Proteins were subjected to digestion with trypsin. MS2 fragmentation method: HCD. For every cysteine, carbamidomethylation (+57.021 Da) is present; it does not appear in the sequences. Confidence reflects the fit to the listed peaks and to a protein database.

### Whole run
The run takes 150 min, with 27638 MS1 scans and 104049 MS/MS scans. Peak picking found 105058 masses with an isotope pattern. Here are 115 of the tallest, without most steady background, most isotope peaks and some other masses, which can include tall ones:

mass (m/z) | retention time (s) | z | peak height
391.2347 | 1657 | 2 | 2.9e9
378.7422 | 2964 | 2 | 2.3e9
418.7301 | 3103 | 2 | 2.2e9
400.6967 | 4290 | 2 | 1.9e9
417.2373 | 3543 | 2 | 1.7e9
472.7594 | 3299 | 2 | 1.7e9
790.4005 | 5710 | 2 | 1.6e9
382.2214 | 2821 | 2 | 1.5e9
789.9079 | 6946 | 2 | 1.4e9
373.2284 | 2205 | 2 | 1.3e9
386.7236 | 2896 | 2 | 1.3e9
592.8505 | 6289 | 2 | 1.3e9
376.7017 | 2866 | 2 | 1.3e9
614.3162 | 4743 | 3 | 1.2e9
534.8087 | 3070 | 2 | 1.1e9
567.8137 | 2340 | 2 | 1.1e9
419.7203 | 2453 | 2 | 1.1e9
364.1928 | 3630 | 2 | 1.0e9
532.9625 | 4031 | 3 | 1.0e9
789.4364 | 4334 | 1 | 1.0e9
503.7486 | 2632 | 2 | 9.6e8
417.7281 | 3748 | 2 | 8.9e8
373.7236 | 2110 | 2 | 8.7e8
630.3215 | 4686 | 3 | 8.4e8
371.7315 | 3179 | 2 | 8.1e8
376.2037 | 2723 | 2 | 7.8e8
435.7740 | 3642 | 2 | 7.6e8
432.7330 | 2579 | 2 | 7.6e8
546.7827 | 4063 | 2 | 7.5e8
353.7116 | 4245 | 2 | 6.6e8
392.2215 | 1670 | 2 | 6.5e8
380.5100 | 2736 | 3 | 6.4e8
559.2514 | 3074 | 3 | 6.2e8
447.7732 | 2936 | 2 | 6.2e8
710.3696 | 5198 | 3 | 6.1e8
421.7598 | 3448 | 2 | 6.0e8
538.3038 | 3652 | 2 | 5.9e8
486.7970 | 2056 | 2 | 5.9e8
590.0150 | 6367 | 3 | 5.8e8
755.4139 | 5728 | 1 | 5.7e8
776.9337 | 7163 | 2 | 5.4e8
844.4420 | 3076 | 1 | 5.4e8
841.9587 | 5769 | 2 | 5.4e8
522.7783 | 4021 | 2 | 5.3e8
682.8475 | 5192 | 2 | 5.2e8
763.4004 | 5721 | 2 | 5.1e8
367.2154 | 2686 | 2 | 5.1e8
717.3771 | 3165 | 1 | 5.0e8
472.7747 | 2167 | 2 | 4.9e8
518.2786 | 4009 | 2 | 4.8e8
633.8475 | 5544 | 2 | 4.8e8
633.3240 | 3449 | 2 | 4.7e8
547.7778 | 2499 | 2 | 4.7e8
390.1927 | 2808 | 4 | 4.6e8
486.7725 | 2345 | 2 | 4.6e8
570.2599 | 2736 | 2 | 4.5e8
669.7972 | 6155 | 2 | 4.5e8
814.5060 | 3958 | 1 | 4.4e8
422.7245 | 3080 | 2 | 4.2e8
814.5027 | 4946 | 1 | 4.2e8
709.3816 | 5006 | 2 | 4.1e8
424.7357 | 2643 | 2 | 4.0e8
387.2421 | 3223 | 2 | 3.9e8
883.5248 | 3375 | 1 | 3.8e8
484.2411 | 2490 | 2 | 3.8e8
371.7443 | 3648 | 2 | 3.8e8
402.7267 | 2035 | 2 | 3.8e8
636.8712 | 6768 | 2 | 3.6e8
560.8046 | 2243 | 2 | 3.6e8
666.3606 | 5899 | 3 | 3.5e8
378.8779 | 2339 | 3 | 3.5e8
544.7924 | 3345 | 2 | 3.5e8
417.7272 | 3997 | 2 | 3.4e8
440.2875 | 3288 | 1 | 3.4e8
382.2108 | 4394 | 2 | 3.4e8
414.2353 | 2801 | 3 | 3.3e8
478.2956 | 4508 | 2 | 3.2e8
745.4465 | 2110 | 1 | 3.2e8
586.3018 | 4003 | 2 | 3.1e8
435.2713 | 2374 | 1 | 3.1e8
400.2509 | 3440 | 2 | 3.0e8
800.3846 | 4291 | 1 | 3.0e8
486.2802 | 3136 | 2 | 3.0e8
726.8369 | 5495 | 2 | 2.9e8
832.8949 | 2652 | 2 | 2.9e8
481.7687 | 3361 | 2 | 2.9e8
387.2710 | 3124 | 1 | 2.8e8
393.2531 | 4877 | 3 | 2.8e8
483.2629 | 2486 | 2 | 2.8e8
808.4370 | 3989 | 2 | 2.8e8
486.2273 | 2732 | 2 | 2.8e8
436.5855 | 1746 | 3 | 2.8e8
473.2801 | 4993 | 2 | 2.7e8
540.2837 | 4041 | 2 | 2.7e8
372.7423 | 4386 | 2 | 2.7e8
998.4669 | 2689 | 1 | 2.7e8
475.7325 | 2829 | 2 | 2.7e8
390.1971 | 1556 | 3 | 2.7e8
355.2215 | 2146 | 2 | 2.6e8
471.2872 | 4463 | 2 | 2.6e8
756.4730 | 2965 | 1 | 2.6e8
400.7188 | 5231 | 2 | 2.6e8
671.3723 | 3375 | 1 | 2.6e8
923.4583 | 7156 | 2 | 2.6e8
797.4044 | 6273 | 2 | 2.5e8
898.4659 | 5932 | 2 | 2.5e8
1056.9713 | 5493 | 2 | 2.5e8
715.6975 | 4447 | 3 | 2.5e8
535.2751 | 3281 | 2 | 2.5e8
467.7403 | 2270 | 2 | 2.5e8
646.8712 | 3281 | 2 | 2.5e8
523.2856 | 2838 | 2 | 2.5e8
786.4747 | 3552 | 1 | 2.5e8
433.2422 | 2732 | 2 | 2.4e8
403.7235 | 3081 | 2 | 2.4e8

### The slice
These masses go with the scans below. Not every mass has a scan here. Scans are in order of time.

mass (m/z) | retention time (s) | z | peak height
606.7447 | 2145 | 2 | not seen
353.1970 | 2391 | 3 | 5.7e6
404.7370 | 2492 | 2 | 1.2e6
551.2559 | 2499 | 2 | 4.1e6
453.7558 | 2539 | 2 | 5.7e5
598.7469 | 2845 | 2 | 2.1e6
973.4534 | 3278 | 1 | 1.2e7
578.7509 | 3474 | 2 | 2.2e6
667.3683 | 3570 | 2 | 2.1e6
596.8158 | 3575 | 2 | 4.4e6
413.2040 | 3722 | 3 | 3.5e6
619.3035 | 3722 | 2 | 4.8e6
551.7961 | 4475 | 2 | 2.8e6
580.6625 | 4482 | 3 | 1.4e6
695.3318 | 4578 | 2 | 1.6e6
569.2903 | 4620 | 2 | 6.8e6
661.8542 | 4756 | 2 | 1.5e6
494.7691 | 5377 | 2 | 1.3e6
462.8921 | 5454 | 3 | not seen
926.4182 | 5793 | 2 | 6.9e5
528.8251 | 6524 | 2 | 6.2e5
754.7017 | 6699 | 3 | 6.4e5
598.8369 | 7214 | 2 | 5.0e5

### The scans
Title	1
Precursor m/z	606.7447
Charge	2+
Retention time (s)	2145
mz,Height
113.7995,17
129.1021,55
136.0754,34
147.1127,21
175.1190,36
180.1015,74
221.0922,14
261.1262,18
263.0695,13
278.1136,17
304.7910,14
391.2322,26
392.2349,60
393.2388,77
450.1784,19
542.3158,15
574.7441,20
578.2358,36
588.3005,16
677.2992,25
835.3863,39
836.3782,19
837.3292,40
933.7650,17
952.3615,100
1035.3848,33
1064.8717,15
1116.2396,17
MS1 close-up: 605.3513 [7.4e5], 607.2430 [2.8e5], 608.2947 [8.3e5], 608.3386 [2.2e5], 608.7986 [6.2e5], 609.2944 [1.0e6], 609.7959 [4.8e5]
Identified fragments:
y1 175.1190
y3 450.1784
y4 578.2358
y5 677.2992
y6 837.3292
y7 952.3615
b2 261.1262
parent-CH4SO^2 574.7441
Putative IDs:
#1 IM(+15.99)DCVQCDR (0.99)

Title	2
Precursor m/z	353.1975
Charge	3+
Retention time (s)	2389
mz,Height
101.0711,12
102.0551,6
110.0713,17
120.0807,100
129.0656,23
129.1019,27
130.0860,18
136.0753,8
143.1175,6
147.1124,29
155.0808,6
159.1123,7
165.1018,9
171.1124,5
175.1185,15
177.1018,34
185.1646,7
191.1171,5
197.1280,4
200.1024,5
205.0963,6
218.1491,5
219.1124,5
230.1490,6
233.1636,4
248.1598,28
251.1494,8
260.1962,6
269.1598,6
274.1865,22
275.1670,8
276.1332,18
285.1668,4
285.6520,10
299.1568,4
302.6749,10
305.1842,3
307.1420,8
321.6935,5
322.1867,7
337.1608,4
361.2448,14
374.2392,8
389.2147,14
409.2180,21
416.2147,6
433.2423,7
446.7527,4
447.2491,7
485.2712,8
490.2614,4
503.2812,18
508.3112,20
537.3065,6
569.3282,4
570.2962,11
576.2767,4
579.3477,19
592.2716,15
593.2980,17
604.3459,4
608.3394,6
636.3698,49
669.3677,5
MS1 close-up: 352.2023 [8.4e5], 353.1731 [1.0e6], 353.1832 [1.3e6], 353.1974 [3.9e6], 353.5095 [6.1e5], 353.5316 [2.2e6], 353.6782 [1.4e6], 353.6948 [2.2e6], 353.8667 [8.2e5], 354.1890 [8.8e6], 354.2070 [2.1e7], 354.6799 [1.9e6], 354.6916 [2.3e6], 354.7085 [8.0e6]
Identified fragments:
y1 147.1124
y3 374.2392
y6 669.3677
b2 276.1332
b3 389.2147
b4 490.2614
y1-H2O 129.1019
y1-NH3 130.0860
a1 101.0711
ITHG internal 409.2180
Imm-H 110.0713
Imm-F 120.0807
Putative IDs:
#1 QFITHGLNK (0.90)

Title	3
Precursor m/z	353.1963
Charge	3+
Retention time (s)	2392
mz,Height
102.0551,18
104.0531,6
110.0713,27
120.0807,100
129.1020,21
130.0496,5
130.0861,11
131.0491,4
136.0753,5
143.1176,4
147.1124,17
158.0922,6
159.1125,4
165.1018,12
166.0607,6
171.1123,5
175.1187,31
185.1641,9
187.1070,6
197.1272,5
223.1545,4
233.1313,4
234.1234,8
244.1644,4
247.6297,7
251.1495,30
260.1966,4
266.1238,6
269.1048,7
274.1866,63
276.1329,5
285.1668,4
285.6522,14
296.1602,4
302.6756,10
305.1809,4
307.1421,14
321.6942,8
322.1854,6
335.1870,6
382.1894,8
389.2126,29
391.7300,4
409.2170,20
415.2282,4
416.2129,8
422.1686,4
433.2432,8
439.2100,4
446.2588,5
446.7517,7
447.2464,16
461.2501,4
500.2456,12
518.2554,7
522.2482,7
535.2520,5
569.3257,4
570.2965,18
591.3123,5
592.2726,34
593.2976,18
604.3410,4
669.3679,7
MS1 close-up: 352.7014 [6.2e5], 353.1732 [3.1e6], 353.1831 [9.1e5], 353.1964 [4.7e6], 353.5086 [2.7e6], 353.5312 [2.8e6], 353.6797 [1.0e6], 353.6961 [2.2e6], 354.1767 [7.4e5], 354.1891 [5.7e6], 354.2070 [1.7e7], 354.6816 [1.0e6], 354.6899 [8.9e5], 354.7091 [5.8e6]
Identified fragments:
y1 147.1124
y6 669.3679
y6^2 335.1870
y7^2 391.7300
b2 276.1329
b3 389.2126
y1-H2O 129.1020
y1-NH3 130.0861
ITHG internal 409.2170
Imm-H 110.0713
Imm-F 120.0807
Putative IDs:
#1 QFITHGLNK (0.30)
#2 none of these (0.70)

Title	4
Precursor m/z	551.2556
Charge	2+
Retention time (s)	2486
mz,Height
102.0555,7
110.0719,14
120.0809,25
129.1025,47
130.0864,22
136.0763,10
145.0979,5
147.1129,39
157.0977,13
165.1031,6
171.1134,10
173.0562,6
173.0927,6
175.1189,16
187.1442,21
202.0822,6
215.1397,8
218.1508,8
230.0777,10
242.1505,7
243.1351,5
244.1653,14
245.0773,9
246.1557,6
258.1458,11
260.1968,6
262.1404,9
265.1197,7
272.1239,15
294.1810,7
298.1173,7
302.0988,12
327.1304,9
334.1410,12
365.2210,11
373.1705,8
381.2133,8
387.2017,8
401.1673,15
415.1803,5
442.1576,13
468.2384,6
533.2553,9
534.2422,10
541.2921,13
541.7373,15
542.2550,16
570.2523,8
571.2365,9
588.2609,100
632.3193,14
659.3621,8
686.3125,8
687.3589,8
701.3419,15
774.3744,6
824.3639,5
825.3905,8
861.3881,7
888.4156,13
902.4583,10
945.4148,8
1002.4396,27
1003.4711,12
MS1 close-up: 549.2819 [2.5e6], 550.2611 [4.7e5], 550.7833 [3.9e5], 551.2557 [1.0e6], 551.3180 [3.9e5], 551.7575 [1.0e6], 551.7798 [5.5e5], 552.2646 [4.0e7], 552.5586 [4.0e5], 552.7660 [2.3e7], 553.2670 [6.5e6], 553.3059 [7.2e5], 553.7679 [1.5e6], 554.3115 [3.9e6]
Identified fragments:
y1 147.1129
y2 262.1404
y5 588.2609
y6 701.3419
y8 945.4148
y9 1002.4396
b2 157.0977
b3 272.1239
b4 401.1673
y1-NH3 130.0864
y5-H2O 570.2523
y5-NH3 571.2365
a2 129.1025
a4 373.1705
parent-H2O^2 542.2550
GD internal 173.0562
ND-CO internal 202.0822
EI-CO internal 215.1397
ND internal 230.0777
EI internal 243.1351
DE internal 245.0773
GDE internal 302.0988
PND internal 327.1304
GDEI internal 415.1803
PNDD internal 442.1576
Imm-E 102.0555
Putative IDs:
#1 VGDEIPNDDK (0.99)

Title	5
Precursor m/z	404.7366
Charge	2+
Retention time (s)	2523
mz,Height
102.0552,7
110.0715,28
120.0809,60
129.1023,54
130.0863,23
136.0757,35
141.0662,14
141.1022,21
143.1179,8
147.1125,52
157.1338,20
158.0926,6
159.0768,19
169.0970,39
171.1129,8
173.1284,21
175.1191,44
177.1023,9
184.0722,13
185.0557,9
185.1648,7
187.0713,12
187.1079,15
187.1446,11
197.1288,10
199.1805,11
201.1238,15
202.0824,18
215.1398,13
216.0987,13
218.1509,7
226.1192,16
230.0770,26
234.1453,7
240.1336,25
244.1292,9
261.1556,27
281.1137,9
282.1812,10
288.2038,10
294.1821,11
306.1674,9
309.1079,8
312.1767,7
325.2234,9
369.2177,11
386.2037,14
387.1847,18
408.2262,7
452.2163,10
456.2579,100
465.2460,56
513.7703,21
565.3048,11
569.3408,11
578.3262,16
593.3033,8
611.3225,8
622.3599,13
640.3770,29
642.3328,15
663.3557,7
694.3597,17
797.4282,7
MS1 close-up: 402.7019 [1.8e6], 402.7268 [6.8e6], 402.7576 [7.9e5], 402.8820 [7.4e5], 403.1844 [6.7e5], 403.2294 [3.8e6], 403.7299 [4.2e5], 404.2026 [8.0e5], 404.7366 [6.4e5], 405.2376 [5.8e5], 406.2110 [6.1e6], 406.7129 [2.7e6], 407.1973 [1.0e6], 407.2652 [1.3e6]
Identified fragments:
y1 175.1191
y4 456.2579
y5 569.3408
y6 640.3770
y7^2 369.2177
b2 169.0970
b3 240.1336
y1-NH3 158.0926
y6-H2O 622.3599
y6-NH3^2 312.1767
a2 141.1022
PAL internal 282.1812
Putative IDs:
#1 APALPPSR (0.98)

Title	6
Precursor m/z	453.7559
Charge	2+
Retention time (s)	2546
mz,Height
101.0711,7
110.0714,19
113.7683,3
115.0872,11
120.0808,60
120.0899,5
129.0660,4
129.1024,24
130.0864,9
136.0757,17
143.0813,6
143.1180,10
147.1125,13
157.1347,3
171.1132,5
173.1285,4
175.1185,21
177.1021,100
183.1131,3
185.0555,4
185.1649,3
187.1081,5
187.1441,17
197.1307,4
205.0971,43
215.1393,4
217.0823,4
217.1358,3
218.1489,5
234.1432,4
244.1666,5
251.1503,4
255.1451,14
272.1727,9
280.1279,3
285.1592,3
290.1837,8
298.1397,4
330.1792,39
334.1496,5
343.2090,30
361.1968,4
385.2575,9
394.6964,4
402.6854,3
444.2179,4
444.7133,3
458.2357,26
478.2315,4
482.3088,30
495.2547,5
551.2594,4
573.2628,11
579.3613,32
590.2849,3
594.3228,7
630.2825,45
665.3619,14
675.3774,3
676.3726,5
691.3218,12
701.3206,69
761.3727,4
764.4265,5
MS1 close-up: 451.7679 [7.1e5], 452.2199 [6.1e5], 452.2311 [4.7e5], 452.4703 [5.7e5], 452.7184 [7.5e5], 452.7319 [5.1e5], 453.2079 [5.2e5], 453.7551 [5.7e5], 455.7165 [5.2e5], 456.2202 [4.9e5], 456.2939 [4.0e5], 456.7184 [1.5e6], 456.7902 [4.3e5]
Identified fragments:
y1 147.1125
y2 218.1489
y4 495.2547
y5 594.3228
y6 665.3619
y7 764.4265
b2 143.0813
y1-H2O 129.1024
y1-NH3 130.0864
y4-NH3 478.2315
a2 115.0872
Imm-Y 136.0757
Putative IDs:
#1 AAVAVNYAK (0.90)

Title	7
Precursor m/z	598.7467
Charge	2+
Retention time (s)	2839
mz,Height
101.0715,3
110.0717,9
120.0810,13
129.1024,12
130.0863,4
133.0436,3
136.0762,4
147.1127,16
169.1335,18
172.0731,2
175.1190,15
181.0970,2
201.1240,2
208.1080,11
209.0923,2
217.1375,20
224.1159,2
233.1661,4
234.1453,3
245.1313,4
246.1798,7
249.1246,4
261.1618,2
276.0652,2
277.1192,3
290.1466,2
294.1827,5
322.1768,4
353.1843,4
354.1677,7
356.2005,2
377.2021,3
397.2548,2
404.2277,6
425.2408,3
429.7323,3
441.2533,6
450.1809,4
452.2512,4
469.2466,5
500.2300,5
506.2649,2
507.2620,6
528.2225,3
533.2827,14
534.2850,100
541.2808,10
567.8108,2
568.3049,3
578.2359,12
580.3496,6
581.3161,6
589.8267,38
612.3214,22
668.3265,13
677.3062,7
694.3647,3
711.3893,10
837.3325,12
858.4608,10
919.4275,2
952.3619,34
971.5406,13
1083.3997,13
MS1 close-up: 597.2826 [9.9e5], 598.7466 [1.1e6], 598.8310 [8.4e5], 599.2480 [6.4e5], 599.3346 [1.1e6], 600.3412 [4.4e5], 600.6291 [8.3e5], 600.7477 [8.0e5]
Against scan 1, the neutral mass is about 16.00 Da lighter. Shared peaks include that scan's y1, y3, y4, y5, y6 and y7. Moved by the same mass: that scan's b2 to 245.1313.
Identified fragments:
y1 175.1190
y2 290.1466
y3 450.1809
y4 578.2359
y5 677.3062
y6 837.3325
y7 952.3619
y8 1083.3997
b2 245.1313
a2 217.1375
Imm-Q 101.0715
Imm-C(cam) 133.0436
Putative IDs:
#1 IMDCVQCDR (0.99)

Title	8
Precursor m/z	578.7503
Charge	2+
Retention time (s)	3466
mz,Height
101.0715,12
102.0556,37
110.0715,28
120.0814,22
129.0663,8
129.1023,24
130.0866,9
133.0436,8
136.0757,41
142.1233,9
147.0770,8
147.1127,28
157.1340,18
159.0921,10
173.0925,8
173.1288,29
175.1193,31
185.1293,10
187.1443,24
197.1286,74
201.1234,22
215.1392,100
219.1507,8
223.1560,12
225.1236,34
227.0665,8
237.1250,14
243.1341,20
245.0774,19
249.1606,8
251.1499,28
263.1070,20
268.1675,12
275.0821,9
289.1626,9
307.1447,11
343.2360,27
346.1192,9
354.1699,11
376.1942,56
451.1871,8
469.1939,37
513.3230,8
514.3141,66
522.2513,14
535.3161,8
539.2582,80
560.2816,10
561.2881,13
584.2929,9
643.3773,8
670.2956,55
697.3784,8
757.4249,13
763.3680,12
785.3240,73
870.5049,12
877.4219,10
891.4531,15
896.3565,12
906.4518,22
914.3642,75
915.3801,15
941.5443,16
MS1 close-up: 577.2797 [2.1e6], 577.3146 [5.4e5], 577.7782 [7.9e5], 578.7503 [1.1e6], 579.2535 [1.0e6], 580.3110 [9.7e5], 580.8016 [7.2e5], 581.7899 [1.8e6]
Identified fragments:
y1 175.1193
y2 289.1626
y3 376.1942
y4 539.2582
y5 670.2956
y6 785.3240
y7 914.3642
b2 243.1341
y7-H2O 896.3565
b2-H2O 225.1236
b3-H2O 354.1699
b4-H2O 469.1939
a1 102.0556
a2 215.1392
ED-H2O internal 227.0665
ED internal 245.0774
Imm-Y 136.0757
Putative IDs:
#1 ELEDMYSNR (0.99)

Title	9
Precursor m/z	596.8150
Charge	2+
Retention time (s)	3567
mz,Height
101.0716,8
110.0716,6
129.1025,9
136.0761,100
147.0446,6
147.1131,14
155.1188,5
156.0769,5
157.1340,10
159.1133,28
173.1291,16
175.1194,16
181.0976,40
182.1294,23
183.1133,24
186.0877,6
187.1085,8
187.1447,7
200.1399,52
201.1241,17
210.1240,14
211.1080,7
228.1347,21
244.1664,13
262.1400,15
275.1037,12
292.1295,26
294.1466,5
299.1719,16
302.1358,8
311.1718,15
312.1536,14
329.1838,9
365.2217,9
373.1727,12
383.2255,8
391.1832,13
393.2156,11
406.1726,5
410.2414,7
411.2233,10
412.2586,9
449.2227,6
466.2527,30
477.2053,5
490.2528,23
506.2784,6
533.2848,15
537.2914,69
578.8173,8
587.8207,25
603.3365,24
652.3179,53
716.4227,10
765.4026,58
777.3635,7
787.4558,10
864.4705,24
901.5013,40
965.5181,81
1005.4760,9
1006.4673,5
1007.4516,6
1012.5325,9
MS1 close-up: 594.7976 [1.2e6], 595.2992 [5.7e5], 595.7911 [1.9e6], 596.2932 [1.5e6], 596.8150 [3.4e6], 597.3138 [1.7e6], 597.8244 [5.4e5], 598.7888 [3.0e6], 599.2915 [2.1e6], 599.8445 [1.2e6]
Identified fragments:
y1 147.1131
y2 262.1400
y3 391.1832
y4 490.2528
y5 603.3365
y6 716.4227
y7 787.4558
y8 901.5013
b2 292.1295
b3 406.1726
b4 477.2053
y1-H2O 129.1025
y3-H2O 373.1727
y9-NH3 1012.5325
y9-H2O^2 506.2784
b2-NH3 275.1037
NAI internal 299.1719
NAII internal 412.2586
Imm-Q 101.0716
Imm-Y 136.0761
Putative IDs:
#1 YQNAIIVEDK (0.99)

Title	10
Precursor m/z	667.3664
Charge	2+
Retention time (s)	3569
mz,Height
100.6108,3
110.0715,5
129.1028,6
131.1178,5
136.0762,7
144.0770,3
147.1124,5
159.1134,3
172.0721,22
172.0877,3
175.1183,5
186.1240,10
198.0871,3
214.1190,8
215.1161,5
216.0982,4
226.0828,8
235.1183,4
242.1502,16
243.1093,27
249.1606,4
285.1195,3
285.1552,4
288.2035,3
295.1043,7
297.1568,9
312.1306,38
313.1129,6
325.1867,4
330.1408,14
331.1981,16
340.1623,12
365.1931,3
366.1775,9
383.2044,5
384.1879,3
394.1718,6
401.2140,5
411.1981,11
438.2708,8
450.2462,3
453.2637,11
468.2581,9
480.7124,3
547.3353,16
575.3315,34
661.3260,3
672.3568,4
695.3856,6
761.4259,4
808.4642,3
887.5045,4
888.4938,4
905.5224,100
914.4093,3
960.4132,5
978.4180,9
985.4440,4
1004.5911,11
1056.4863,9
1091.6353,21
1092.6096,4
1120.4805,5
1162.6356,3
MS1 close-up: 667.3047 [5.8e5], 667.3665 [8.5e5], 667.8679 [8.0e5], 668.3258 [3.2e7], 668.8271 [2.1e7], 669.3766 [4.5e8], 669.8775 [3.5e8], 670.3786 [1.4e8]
Identified fragments:
y1 147.1124
y3 331.1981
y4 468.2581
y6 695.3856
y7 808.4642
y8 905.5224
y8^2 453.2637
y9 1004.5911
b2 172.0721
b3 243.1093
b4 330.1408
y1-H2O 129.1028
y4-H2O 450.2462
y8-H2O 887.5045
y8-NH3 888.4938
b3-NH3 226.0828
b4-H2O 312.1306
b4-NH3 313.1129
b5-H2O 411.1981
a2 144.0770
a3 215.1161
GAS-H2O internal 198.0871
GAS internal 216.0982
HP internal 235.1183
PIN internal 325.1867
NLH internal 365.1931
PINL internal 438.2708
PINLH internal 575.3315
Imm-H 110.0715
Putative IDs:
#1 NGASVPINLHPSK (0.85)
#2 NGASVPINIHPSK (0.10)
These differ only by I and L, which have the same mass.

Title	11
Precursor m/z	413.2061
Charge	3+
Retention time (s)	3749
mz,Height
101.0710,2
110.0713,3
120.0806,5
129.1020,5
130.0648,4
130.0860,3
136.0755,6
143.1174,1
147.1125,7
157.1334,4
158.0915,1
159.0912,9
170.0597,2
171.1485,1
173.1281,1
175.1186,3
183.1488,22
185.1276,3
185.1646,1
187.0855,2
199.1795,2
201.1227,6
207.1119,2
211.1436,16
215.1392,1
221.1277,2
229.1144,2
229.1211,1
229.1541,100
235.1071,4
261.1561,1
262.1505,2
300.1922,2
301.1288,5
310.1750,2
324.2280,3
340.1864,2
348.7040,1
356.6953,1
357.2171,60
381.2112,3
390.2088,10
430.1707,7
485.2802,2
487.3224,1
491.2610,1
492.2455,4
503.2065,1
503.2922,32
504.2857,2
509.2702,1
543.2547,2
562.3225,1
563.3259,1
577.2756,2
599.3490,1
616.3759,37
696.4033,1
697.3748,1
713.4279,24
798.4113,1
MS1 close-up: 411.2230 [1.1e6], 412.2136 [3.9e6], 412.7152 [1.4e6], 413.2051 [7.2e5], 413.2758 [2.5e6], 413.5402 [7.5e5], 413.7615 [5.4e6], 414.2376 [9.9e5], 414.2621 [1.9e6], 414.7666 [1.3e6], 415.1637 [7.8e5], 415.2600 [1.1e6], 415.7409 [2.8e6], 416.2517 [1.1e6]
Identified fragments:
y1 147.1125
y2 310.1750
y3 381.2112
y4 509.2702
b2 301.1288
b3 430.1707
b4 543.2547
y1-H2O 129.1020
y1-NH3 130.0860
y4-H2O 491.2610
y4-NH3 492.2455
Imm-Q 101.0710
Imm-H 110.0713
Imm-Y 136.0755
Imm-W 159.0912
Putative IDs:
#1 YHEIWQAYK (0.90)

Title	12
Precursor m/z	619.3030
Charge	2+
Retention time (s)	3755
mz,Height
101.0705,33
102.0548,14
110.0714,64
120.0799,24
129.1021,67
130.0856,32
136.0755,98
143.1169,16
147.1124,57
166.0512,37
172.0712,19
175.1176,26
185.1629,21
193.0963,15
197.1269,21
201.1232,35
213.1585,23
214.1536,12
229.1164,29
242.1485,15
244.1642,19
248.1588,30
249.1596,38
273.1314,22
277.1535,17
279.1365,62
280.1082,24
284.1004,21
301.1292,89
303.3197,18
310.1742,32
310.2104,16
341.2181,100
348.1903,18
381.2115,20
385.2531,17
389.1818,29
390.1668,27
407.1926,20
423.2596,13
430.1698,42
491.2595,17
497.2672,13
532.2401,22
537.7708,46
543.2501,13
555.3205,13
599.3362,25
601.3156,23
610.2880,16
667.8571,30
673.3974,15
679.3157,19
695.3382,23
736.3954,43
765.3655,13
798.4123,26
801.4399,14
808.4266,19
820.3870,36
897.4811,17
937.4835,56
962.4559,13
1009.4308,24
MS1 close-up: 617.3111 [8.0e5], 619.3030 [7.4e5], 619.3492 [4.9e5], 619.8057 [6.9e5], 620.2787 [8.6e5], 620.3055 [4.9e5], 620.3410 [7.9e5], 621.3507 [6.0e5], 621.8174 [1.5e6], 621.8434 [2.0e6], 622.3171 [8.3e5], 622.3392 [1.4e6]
Same neutral mass as scan 11, in a different charge state and at about the same time. Shared peaks include scan 11's b2, b3, b4, y1, y2 and y3.
Identified fragments:
y1 147.1124
y2 310.1742
y3 381.2115
y5 695.3382
y6 808.4266
y7 937.4835
y8^2 537.7708
b2 301.1292
b3 430.1698
b4 543.2501
y1-H2O 129.1021
y1-NH3 130.0856
y4-H2O 491.2595
a2 273.1314
parent-H2O^2 610.2880
Imm-Q 101.0705
Imm-E 102.0548
Imm-H 110.0714
Imm-Y 136.0755
Putative IDs:
#1 YHEIWQAYK (0.99)

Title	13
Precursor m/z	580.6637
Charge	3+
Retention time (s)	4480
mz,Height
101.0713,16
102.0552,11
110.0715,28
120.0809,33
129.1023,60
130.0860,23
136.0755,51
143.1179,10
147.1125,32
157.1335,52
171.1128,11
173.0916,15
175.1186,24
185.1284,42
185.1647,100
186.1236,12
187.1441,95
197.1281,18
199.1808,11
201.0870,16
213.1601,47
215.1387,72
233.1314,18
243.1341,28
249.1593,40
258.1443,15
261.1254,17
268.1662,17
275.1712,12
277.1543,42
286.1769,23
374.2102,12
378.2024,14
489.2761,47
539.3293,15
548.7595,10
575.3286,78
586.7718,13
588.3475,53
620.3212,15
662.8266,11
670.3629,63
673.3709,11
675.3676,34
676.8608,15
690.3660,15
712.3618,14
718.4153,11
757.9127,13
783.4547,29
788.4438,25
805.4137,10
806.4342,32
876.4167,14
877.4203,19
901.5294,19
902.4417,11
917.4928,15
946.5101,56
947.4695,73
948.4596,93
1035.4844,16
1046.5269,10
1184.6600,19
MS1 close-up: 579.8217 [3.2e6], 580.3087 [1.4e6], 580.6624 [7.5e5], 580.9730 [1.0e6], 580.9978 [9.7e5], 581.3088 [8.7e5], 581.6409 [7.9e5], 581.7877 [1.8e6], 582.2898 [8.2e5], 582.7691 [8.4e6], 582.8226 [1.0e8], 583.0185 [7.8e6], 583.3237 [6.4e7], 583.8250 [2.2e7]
Identified fragments:
y1 147.1125
y2 275.1712
y10 1184.6600
y13^2 757.9127
y14^2 806.4342
b11^2 620.3212
b12^2 676.8608
y1-H2O 129.1023
y1-NH3 130.0860
y2-NH3 258.1443
b14-H2O^2 788.4438
Imm-Q 101.0713
Imm-E 102.0552
Putative IDs:
#1 KPSDKPLCAIELLQK (0.90)

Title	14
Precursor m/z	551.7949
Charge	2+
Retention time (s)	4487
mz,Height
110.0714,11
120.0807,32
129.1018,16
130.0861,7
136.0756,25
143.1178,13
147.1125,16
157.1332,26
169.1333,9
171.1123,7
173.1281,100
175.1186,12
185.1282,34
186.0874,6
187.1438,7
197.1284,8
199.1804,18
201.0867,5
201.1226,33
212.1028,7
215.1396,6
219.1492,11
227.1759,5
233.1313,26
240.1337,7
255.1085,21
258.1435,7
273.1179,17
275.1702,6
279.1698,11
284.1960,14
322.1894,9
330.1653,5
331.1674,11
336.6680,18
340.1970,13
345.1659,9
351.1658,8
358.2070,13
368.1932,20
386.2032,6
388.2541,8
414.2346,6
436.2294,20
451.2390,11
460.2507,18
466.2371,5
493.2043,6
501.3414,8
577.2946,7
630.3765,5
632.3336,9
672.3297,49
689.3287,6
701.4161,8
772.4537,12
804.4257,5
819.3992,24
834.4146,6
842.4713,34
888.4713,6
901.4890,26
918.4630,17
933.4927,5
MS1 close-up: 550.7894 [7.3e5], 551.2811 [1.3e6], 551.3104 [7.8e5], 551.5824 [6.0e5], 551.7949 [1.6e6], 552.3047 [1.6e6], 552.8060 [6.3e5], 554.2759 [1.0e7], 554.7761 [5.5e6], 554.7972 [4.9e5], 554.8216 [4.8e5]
Identified fragments:
y1 175.1186
y4 460.2507
y6 672.3297
y6^2 336.6680
y7 819.3992
y8 918.4630
b2 185.1282
b3 284.1960
a2 157.1332
Imm-F 120.0807
Putative IDs:
#1 AIVFPDTSPR (0.99)

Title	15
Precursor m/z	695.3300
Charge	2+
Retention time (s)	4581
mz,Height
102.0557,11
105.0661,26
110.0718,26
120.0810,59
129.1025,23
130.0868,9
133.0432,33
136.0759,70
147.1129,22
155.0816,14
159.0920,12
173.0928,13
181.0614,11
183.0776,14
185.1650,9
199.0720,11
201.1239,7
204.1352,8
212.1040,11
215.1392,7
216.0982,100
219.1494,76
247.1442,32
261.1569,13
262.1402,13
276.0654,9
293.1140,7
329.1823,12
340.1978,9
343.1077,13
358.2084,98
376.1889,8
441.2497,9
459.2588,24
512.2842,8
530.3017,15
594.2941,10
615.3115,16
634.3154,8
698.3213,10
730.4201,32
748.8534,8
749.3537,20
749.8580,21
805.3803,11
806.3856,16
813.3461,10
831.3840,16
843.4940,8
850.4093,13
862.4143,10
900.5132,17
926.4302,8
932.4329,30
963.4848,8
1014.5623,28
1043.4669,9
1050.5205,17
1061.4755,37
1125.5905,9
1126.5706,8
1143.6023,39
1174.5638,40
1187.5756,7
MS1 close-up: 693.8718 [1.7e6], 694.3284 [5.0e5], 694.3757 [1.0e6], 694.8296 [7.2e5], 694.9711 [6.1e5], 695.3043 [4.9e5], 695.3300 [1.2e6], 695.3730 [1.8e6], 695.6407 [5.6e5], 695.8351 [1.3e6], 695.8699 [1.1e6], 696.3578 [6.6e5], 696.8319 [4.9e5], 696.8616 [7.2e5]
Identified fragments:
y1 147.1129
y3 441.2497
y5 615.3115
y7 831.3840
y8 932.4329
y9 1061.4755
y10 1174.5638
b2 216.0982
b3 329.1823
y1-H2O 129.1025
y1-NH3 130.0868
y9-H2O 1043.4669
b2-NH3 199.0720
Imm-E 102.0557
Imm-F 120.0810
Putative IDs:
#1 SQIETTDSSFFK (0.99)

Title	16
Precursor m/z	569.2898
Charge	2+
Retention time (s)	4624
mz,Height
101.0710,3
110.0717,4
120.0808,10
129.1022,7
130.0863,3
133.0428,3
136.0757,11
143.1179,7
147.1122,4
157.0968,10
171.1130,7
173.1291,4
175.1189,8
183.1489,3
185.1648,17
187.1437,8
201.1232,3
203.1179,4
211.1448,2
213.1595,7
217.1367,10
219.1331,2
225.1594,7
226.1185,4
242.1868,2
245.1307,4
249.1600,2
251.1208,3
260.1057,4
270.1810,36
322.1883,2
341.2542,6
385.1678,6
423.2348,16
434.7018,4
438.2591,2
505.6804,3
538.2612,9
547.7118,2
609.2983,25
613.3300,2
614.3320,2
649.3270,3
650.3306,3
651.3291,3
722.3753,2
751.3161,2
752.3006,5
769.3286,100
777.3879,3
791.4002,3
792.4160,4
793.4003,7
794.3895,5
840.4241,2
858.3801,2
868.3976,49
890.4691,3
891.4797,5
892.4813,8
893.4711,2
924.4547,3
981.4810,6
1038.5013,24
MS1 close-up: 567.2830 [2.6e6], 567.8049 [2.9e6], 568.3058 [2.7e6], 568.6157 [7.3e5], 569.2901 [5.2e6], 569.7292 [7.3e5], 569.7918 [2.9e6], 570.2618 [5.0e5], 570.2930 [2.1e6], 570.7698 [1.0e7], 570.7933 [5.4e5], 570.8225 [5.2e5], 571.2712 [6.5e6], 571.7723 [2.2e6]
Identified fragments:
y1 175.1189
y2 322.1883
y3 423.2348
y4 538.2612
y5 609.2983
y6 769.3286
y6^2 385.1678
y7 868.3976
y7^2 434.7018
y8 981.4810
y9 1038.5013
b2 157.0968
b3 270.1810
y6-H2O 751.3161
y6-NH3 752.3006
a2 129.1022
a3 242.1868
GL-CO internal 143.1179
GL internal 171.1130
LV-CO internal 185.1648
LV internal 213.1595
VC internal 260.1057
Imm-F 120.0808
Imm-C(cam) 133.0428
Putative IDs:
#1 VGLVCADTFR (0.99)

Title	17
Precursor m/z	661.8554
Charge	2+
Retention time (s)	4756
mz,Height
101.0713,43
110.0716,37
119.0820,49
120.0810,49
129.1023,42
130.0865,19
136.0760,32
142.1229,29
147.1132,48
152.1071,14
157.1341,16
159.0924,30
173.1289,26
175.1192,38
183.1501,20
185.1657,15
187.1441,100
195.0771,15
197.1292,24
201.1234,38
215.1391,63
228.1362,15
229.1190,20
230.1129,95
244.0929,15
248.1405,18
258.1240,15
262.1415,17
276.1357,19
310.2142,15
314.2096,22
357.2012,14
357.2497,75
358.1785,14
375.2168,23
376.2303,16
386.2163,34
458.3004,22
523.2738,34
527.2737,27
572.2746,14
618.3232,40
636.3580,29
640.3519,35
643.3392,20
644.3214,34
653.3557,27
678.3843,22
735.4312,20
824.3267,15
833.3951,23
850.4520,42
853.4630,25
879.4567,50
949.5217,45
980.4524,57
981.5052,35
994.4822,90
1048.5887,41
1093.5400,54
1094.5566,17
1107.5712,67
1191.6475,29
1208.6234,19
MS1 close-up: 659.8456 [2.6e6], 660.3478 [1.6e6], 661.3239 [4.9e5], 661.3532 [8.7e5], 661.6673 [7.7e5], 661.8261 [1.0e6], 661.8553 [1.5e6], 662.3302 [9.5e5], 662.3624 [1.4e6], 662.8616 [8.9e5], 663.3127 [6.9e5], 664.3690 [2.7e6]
Identified fragments:
y1 147.1132
y3 357.2497
y4 458.3004
y6 678.3843
y8 879.4567
y9 994.4822
y10 1107.5712
y11 1208.6234
b2 215.1391
b6 644.3214
y1-H2O 129.1023
y1-NH3 130.0865
b2-H2O 197.1292
b3-H2O 310.2142
a2 187.1441
Imm-Y 136.0760
Putative IDs:
#1 LTIDSNGYTPLK via the M+1 peak (0.99)

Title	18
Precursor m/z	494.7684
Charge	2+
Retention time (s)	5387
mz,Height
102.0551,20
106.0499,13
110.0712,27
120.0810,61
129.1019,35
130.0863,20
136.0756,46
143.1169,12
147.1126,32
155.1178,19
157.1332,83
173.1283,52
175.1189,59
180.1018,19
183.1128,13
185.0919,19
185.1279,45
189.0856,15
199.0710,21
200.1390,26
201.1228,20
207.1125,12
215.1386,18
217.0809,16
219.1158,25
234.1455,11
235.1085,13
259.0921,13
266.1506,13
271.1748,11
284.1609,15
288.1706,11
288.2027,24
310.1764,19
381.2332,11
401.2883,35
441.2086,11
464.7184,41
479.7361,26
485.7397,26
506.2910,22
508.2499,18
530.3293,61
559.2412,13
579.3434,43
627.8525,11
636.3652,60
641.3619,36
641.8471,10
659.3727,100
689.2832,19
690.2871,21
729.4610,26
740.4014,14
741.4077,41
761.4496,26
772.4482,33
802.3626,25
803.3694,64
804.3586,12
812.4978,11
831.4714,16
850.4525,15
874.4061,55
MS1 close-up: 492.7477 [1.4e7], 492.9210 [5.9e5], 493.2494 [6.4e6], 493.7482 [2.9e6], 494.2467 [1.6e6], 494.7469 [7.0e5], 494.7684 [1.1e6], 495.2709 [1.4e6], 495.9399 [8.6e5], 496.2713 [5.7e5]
Identified fragments:
y1 175.1189
y2 288.2027
y3 401.2883
y4 530.3293
y5 659.3727
y6 772.4482
b2 217.0809
y2-NH3 271.1748
y5-H2O 641.3619
b2-H2O 199.0710
a1 102.0551
a2 189.0856
Putative IDs:
#1 ESIEELLR (0.99)

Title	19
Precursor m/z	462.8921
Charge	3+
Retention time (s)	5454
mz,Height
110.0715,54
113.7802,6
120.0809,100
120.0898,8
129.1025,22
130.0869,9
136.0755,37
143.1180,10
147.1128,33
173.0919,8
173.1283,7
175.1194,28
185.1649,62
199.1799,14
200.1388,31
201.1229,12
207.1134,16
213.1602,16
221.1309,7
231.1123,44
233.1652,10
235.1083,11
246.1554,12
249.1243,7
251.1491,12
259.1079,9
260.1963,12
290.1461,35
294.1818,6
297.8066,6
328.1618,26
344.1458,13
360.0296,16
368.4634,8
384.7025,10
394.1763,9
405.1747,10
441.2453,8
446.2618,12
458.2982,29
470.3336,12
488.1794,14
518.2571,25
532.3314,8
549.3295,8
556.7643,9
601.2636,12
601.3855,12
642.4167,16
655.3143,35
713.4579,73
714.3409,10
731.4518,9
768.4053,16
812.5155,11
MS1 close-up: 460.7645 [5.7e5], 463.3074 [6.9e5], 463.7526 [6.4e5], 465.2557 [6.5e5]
Identified fragments:
y1 175.1194
y2 290.1461
y3 405.1747
y4 518.2571
y5 655.3143
y5^2 328.1618
y6 768.4053
y6^2 384.7025
y7^2 441.2453
b2-NH3 259.1079
b4-H2O 488.1794
b5-H2O 601.2636
b6-H2O 714.3409
DDI internal 344.1458
Imm-H 110.0715
Imm-F 120.0809
Putative IDs:
#1 QFDDILHIDDR (0.99)

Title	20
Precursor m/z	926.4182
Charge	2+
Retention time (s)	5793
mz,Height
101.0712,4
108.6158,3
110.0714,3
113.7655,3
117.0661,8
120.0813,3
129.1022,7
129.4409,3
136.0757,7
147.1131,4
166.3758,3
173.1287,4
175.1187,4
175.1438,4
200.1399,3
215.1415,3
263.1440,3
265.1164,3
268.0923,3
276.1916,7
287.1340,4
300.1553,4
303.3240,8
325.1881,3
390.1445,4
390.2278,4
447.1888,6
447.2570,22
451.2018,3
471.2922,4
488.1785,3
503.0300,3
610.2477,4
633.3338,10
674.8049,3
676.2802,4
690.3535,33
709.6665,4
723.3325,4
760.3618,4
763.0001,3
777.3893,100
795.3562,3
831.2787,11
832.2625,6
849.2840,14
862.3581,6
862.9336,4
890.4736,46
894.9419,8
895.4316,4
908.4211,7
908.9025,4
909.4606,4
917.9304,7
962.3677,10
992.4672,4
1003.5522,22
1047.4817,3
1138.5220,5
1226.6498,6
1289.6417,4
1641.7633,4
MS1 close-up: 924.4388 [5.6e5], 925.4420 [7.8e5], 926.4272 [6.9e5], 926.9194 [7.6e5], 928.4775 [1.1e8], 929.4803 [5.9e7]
Identified fragments: none made
Putative IDs: no reliable match

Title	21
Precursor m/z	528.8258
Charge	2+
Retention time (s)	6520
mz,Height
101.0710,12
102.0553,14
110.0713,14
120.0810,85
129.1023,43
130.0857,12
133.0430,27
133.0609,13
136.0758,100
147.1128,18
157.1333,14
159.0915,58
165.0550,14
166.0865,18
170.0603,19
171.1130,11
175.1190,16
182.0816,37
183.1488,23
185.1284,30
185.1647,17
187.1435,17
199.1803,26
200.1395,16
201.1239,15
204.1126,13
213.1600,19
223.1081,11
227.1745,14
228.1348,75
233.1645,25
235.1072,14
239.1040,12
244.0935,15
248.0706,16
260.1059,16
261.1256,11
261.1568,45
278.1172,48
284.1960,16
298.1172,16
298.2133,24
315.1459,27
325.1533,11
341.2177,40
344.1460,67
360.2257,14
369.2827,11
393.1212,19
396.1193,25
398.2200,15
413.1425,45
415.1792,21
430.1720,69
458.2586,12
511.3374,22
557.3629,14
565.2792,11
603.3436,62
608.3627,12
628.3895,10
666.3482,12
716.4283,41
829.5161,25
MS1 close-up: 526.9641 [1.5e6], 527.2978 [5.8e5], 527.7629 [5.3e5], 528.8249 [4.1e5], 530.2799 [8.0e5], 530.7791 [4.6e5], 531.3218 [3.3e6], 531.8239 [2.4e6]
Identified fragments:
y1 147.1128
y2 261.1568
y3 360.2257
y5 603.3436
y6 716.4283
y7 829.5161
b2 228.1348
b3 341.2177
y1-H2O 129.1023
y1-NH3 130.0857
a2 200.1395
Putative IDs:
#1 INLIDKVNK (0.85)
#2 none of these (0.15)

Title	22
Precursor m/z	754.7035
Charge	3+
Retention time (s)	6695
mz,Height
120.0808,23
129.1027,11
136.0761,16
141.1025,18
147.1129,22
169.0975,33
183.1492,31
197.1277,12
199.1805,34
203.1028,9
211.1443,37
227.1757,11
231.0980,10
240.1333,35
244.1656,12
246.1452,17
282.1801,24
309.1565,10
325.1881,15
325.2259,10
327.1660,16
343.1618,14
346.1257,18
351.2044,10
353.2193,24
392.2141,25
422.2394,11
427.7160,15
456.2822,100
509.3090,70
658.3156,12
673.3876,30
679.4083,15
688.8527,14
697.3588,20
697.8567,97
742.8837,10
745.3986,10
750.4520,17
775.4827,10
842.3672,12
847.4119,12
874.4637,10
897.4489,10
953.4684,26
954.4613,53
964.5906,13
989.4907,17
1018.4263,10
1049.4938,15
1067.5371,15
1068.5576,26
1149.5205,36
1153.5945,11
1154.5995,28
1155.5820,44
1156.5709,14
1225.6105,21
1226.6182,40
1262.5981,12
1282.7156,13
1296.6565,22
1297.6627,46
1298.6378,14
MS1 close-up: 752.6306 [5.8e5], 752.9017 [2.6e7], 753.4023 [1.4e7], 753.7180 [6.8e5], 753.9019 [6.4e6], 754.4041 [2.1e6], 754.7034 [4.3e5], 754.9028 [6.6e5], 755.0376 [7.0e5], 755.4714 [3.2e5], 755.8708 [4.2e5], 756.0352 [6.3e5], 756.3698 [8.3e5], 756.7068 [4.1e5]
Identified fragments:
y1 147.1129
y4 392.2141
y7 673.3876
y9 874.4637
y10 989.4907
y11 1149.5205
y12 1262.5981
b3 343.1618
y1-H2O 129.1027
Putative IDs:
#1 QDVIDSLTQICDSNPAISASK (0.90)

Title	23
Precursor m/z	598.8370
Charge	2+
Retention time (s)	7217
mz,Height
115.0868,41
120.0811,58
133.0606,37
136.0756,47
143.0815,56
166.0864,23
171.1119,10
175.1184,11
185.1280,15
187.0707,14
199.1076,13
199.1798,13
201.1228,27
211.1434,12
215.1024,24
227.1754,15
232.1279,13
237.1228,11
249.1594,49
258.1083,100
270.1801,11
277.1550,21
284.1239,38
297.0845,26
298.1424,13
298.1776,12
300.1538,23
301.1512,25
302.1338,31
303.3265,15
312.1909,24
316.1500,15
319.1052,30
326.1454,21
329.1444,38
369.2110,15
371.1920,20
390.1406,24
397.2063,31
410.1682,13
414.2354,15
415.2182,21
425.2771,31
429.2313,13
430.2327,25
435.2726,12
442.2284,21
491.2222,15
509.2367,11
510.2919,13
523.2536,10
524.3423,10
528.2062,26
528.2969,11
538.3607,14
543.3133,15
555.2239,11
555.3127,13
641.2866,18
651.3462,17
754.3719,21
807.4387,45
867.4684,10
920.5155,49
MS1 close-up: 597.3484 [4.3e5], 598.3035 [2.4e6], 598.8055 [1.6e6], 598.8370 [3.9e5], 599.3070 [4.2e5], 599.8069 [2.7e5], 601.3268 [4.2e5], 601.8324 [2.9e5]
Identified fragments:
y1 175.1184
y3 435.2726
y5 651.3462
y7 807.4387
y8 920.5155
b2 277.1550
a2 249.1594
LGV internal 270.1801
VTD-H2O internal 298.1424
VTD internal 316.1500
VTDL internal 429.2313
Imm-F 120.0811
Imm-Y 136.0756
Putative IDs:
#1 YLLGVTDLFR (0.98)

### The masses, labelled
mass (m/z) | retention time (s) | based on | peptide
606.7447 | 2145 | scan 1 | IM(+15.99)DCVQCDR
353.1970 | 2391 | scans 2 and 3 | QFITHGLNK
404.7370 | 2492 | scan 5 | APALPPSR
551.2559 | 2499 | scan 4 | VGDEIPNDDK
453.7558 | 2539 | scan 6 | AAVAVNYAK
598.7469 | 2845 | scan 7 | IMDCVQCDR
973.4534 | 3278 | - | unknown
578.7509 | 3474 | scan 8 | ELEDMYSNR
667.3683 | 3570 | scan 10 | NGASVPINLHPSK
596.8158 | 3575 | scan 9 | YQNAIIVEDK
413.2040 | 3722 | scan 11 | YHEIWQAYK
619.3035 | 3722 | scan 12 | YHEIWQAYK
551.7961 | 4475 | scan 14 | AIVFPDTSPR
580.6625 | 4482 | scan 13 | KPSDKPLCAIELLQK
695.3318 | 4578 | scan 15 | SQIETTDSSFFK
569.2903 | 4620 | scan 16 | VGLVCADTFR
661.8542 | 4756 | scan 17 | LTIDSNGYTPLK via the M+1 peak
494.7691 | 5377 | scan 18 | ESIEELLR
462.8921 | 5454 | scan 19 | QFDDILHIDDR
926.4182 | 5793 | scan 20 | unknown
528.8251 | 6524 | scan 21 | INLIDKVNK
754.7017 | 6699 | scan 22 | QDVIDSLTQICDSNPAISASK
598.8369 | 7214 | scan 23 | YLLGVTDLFR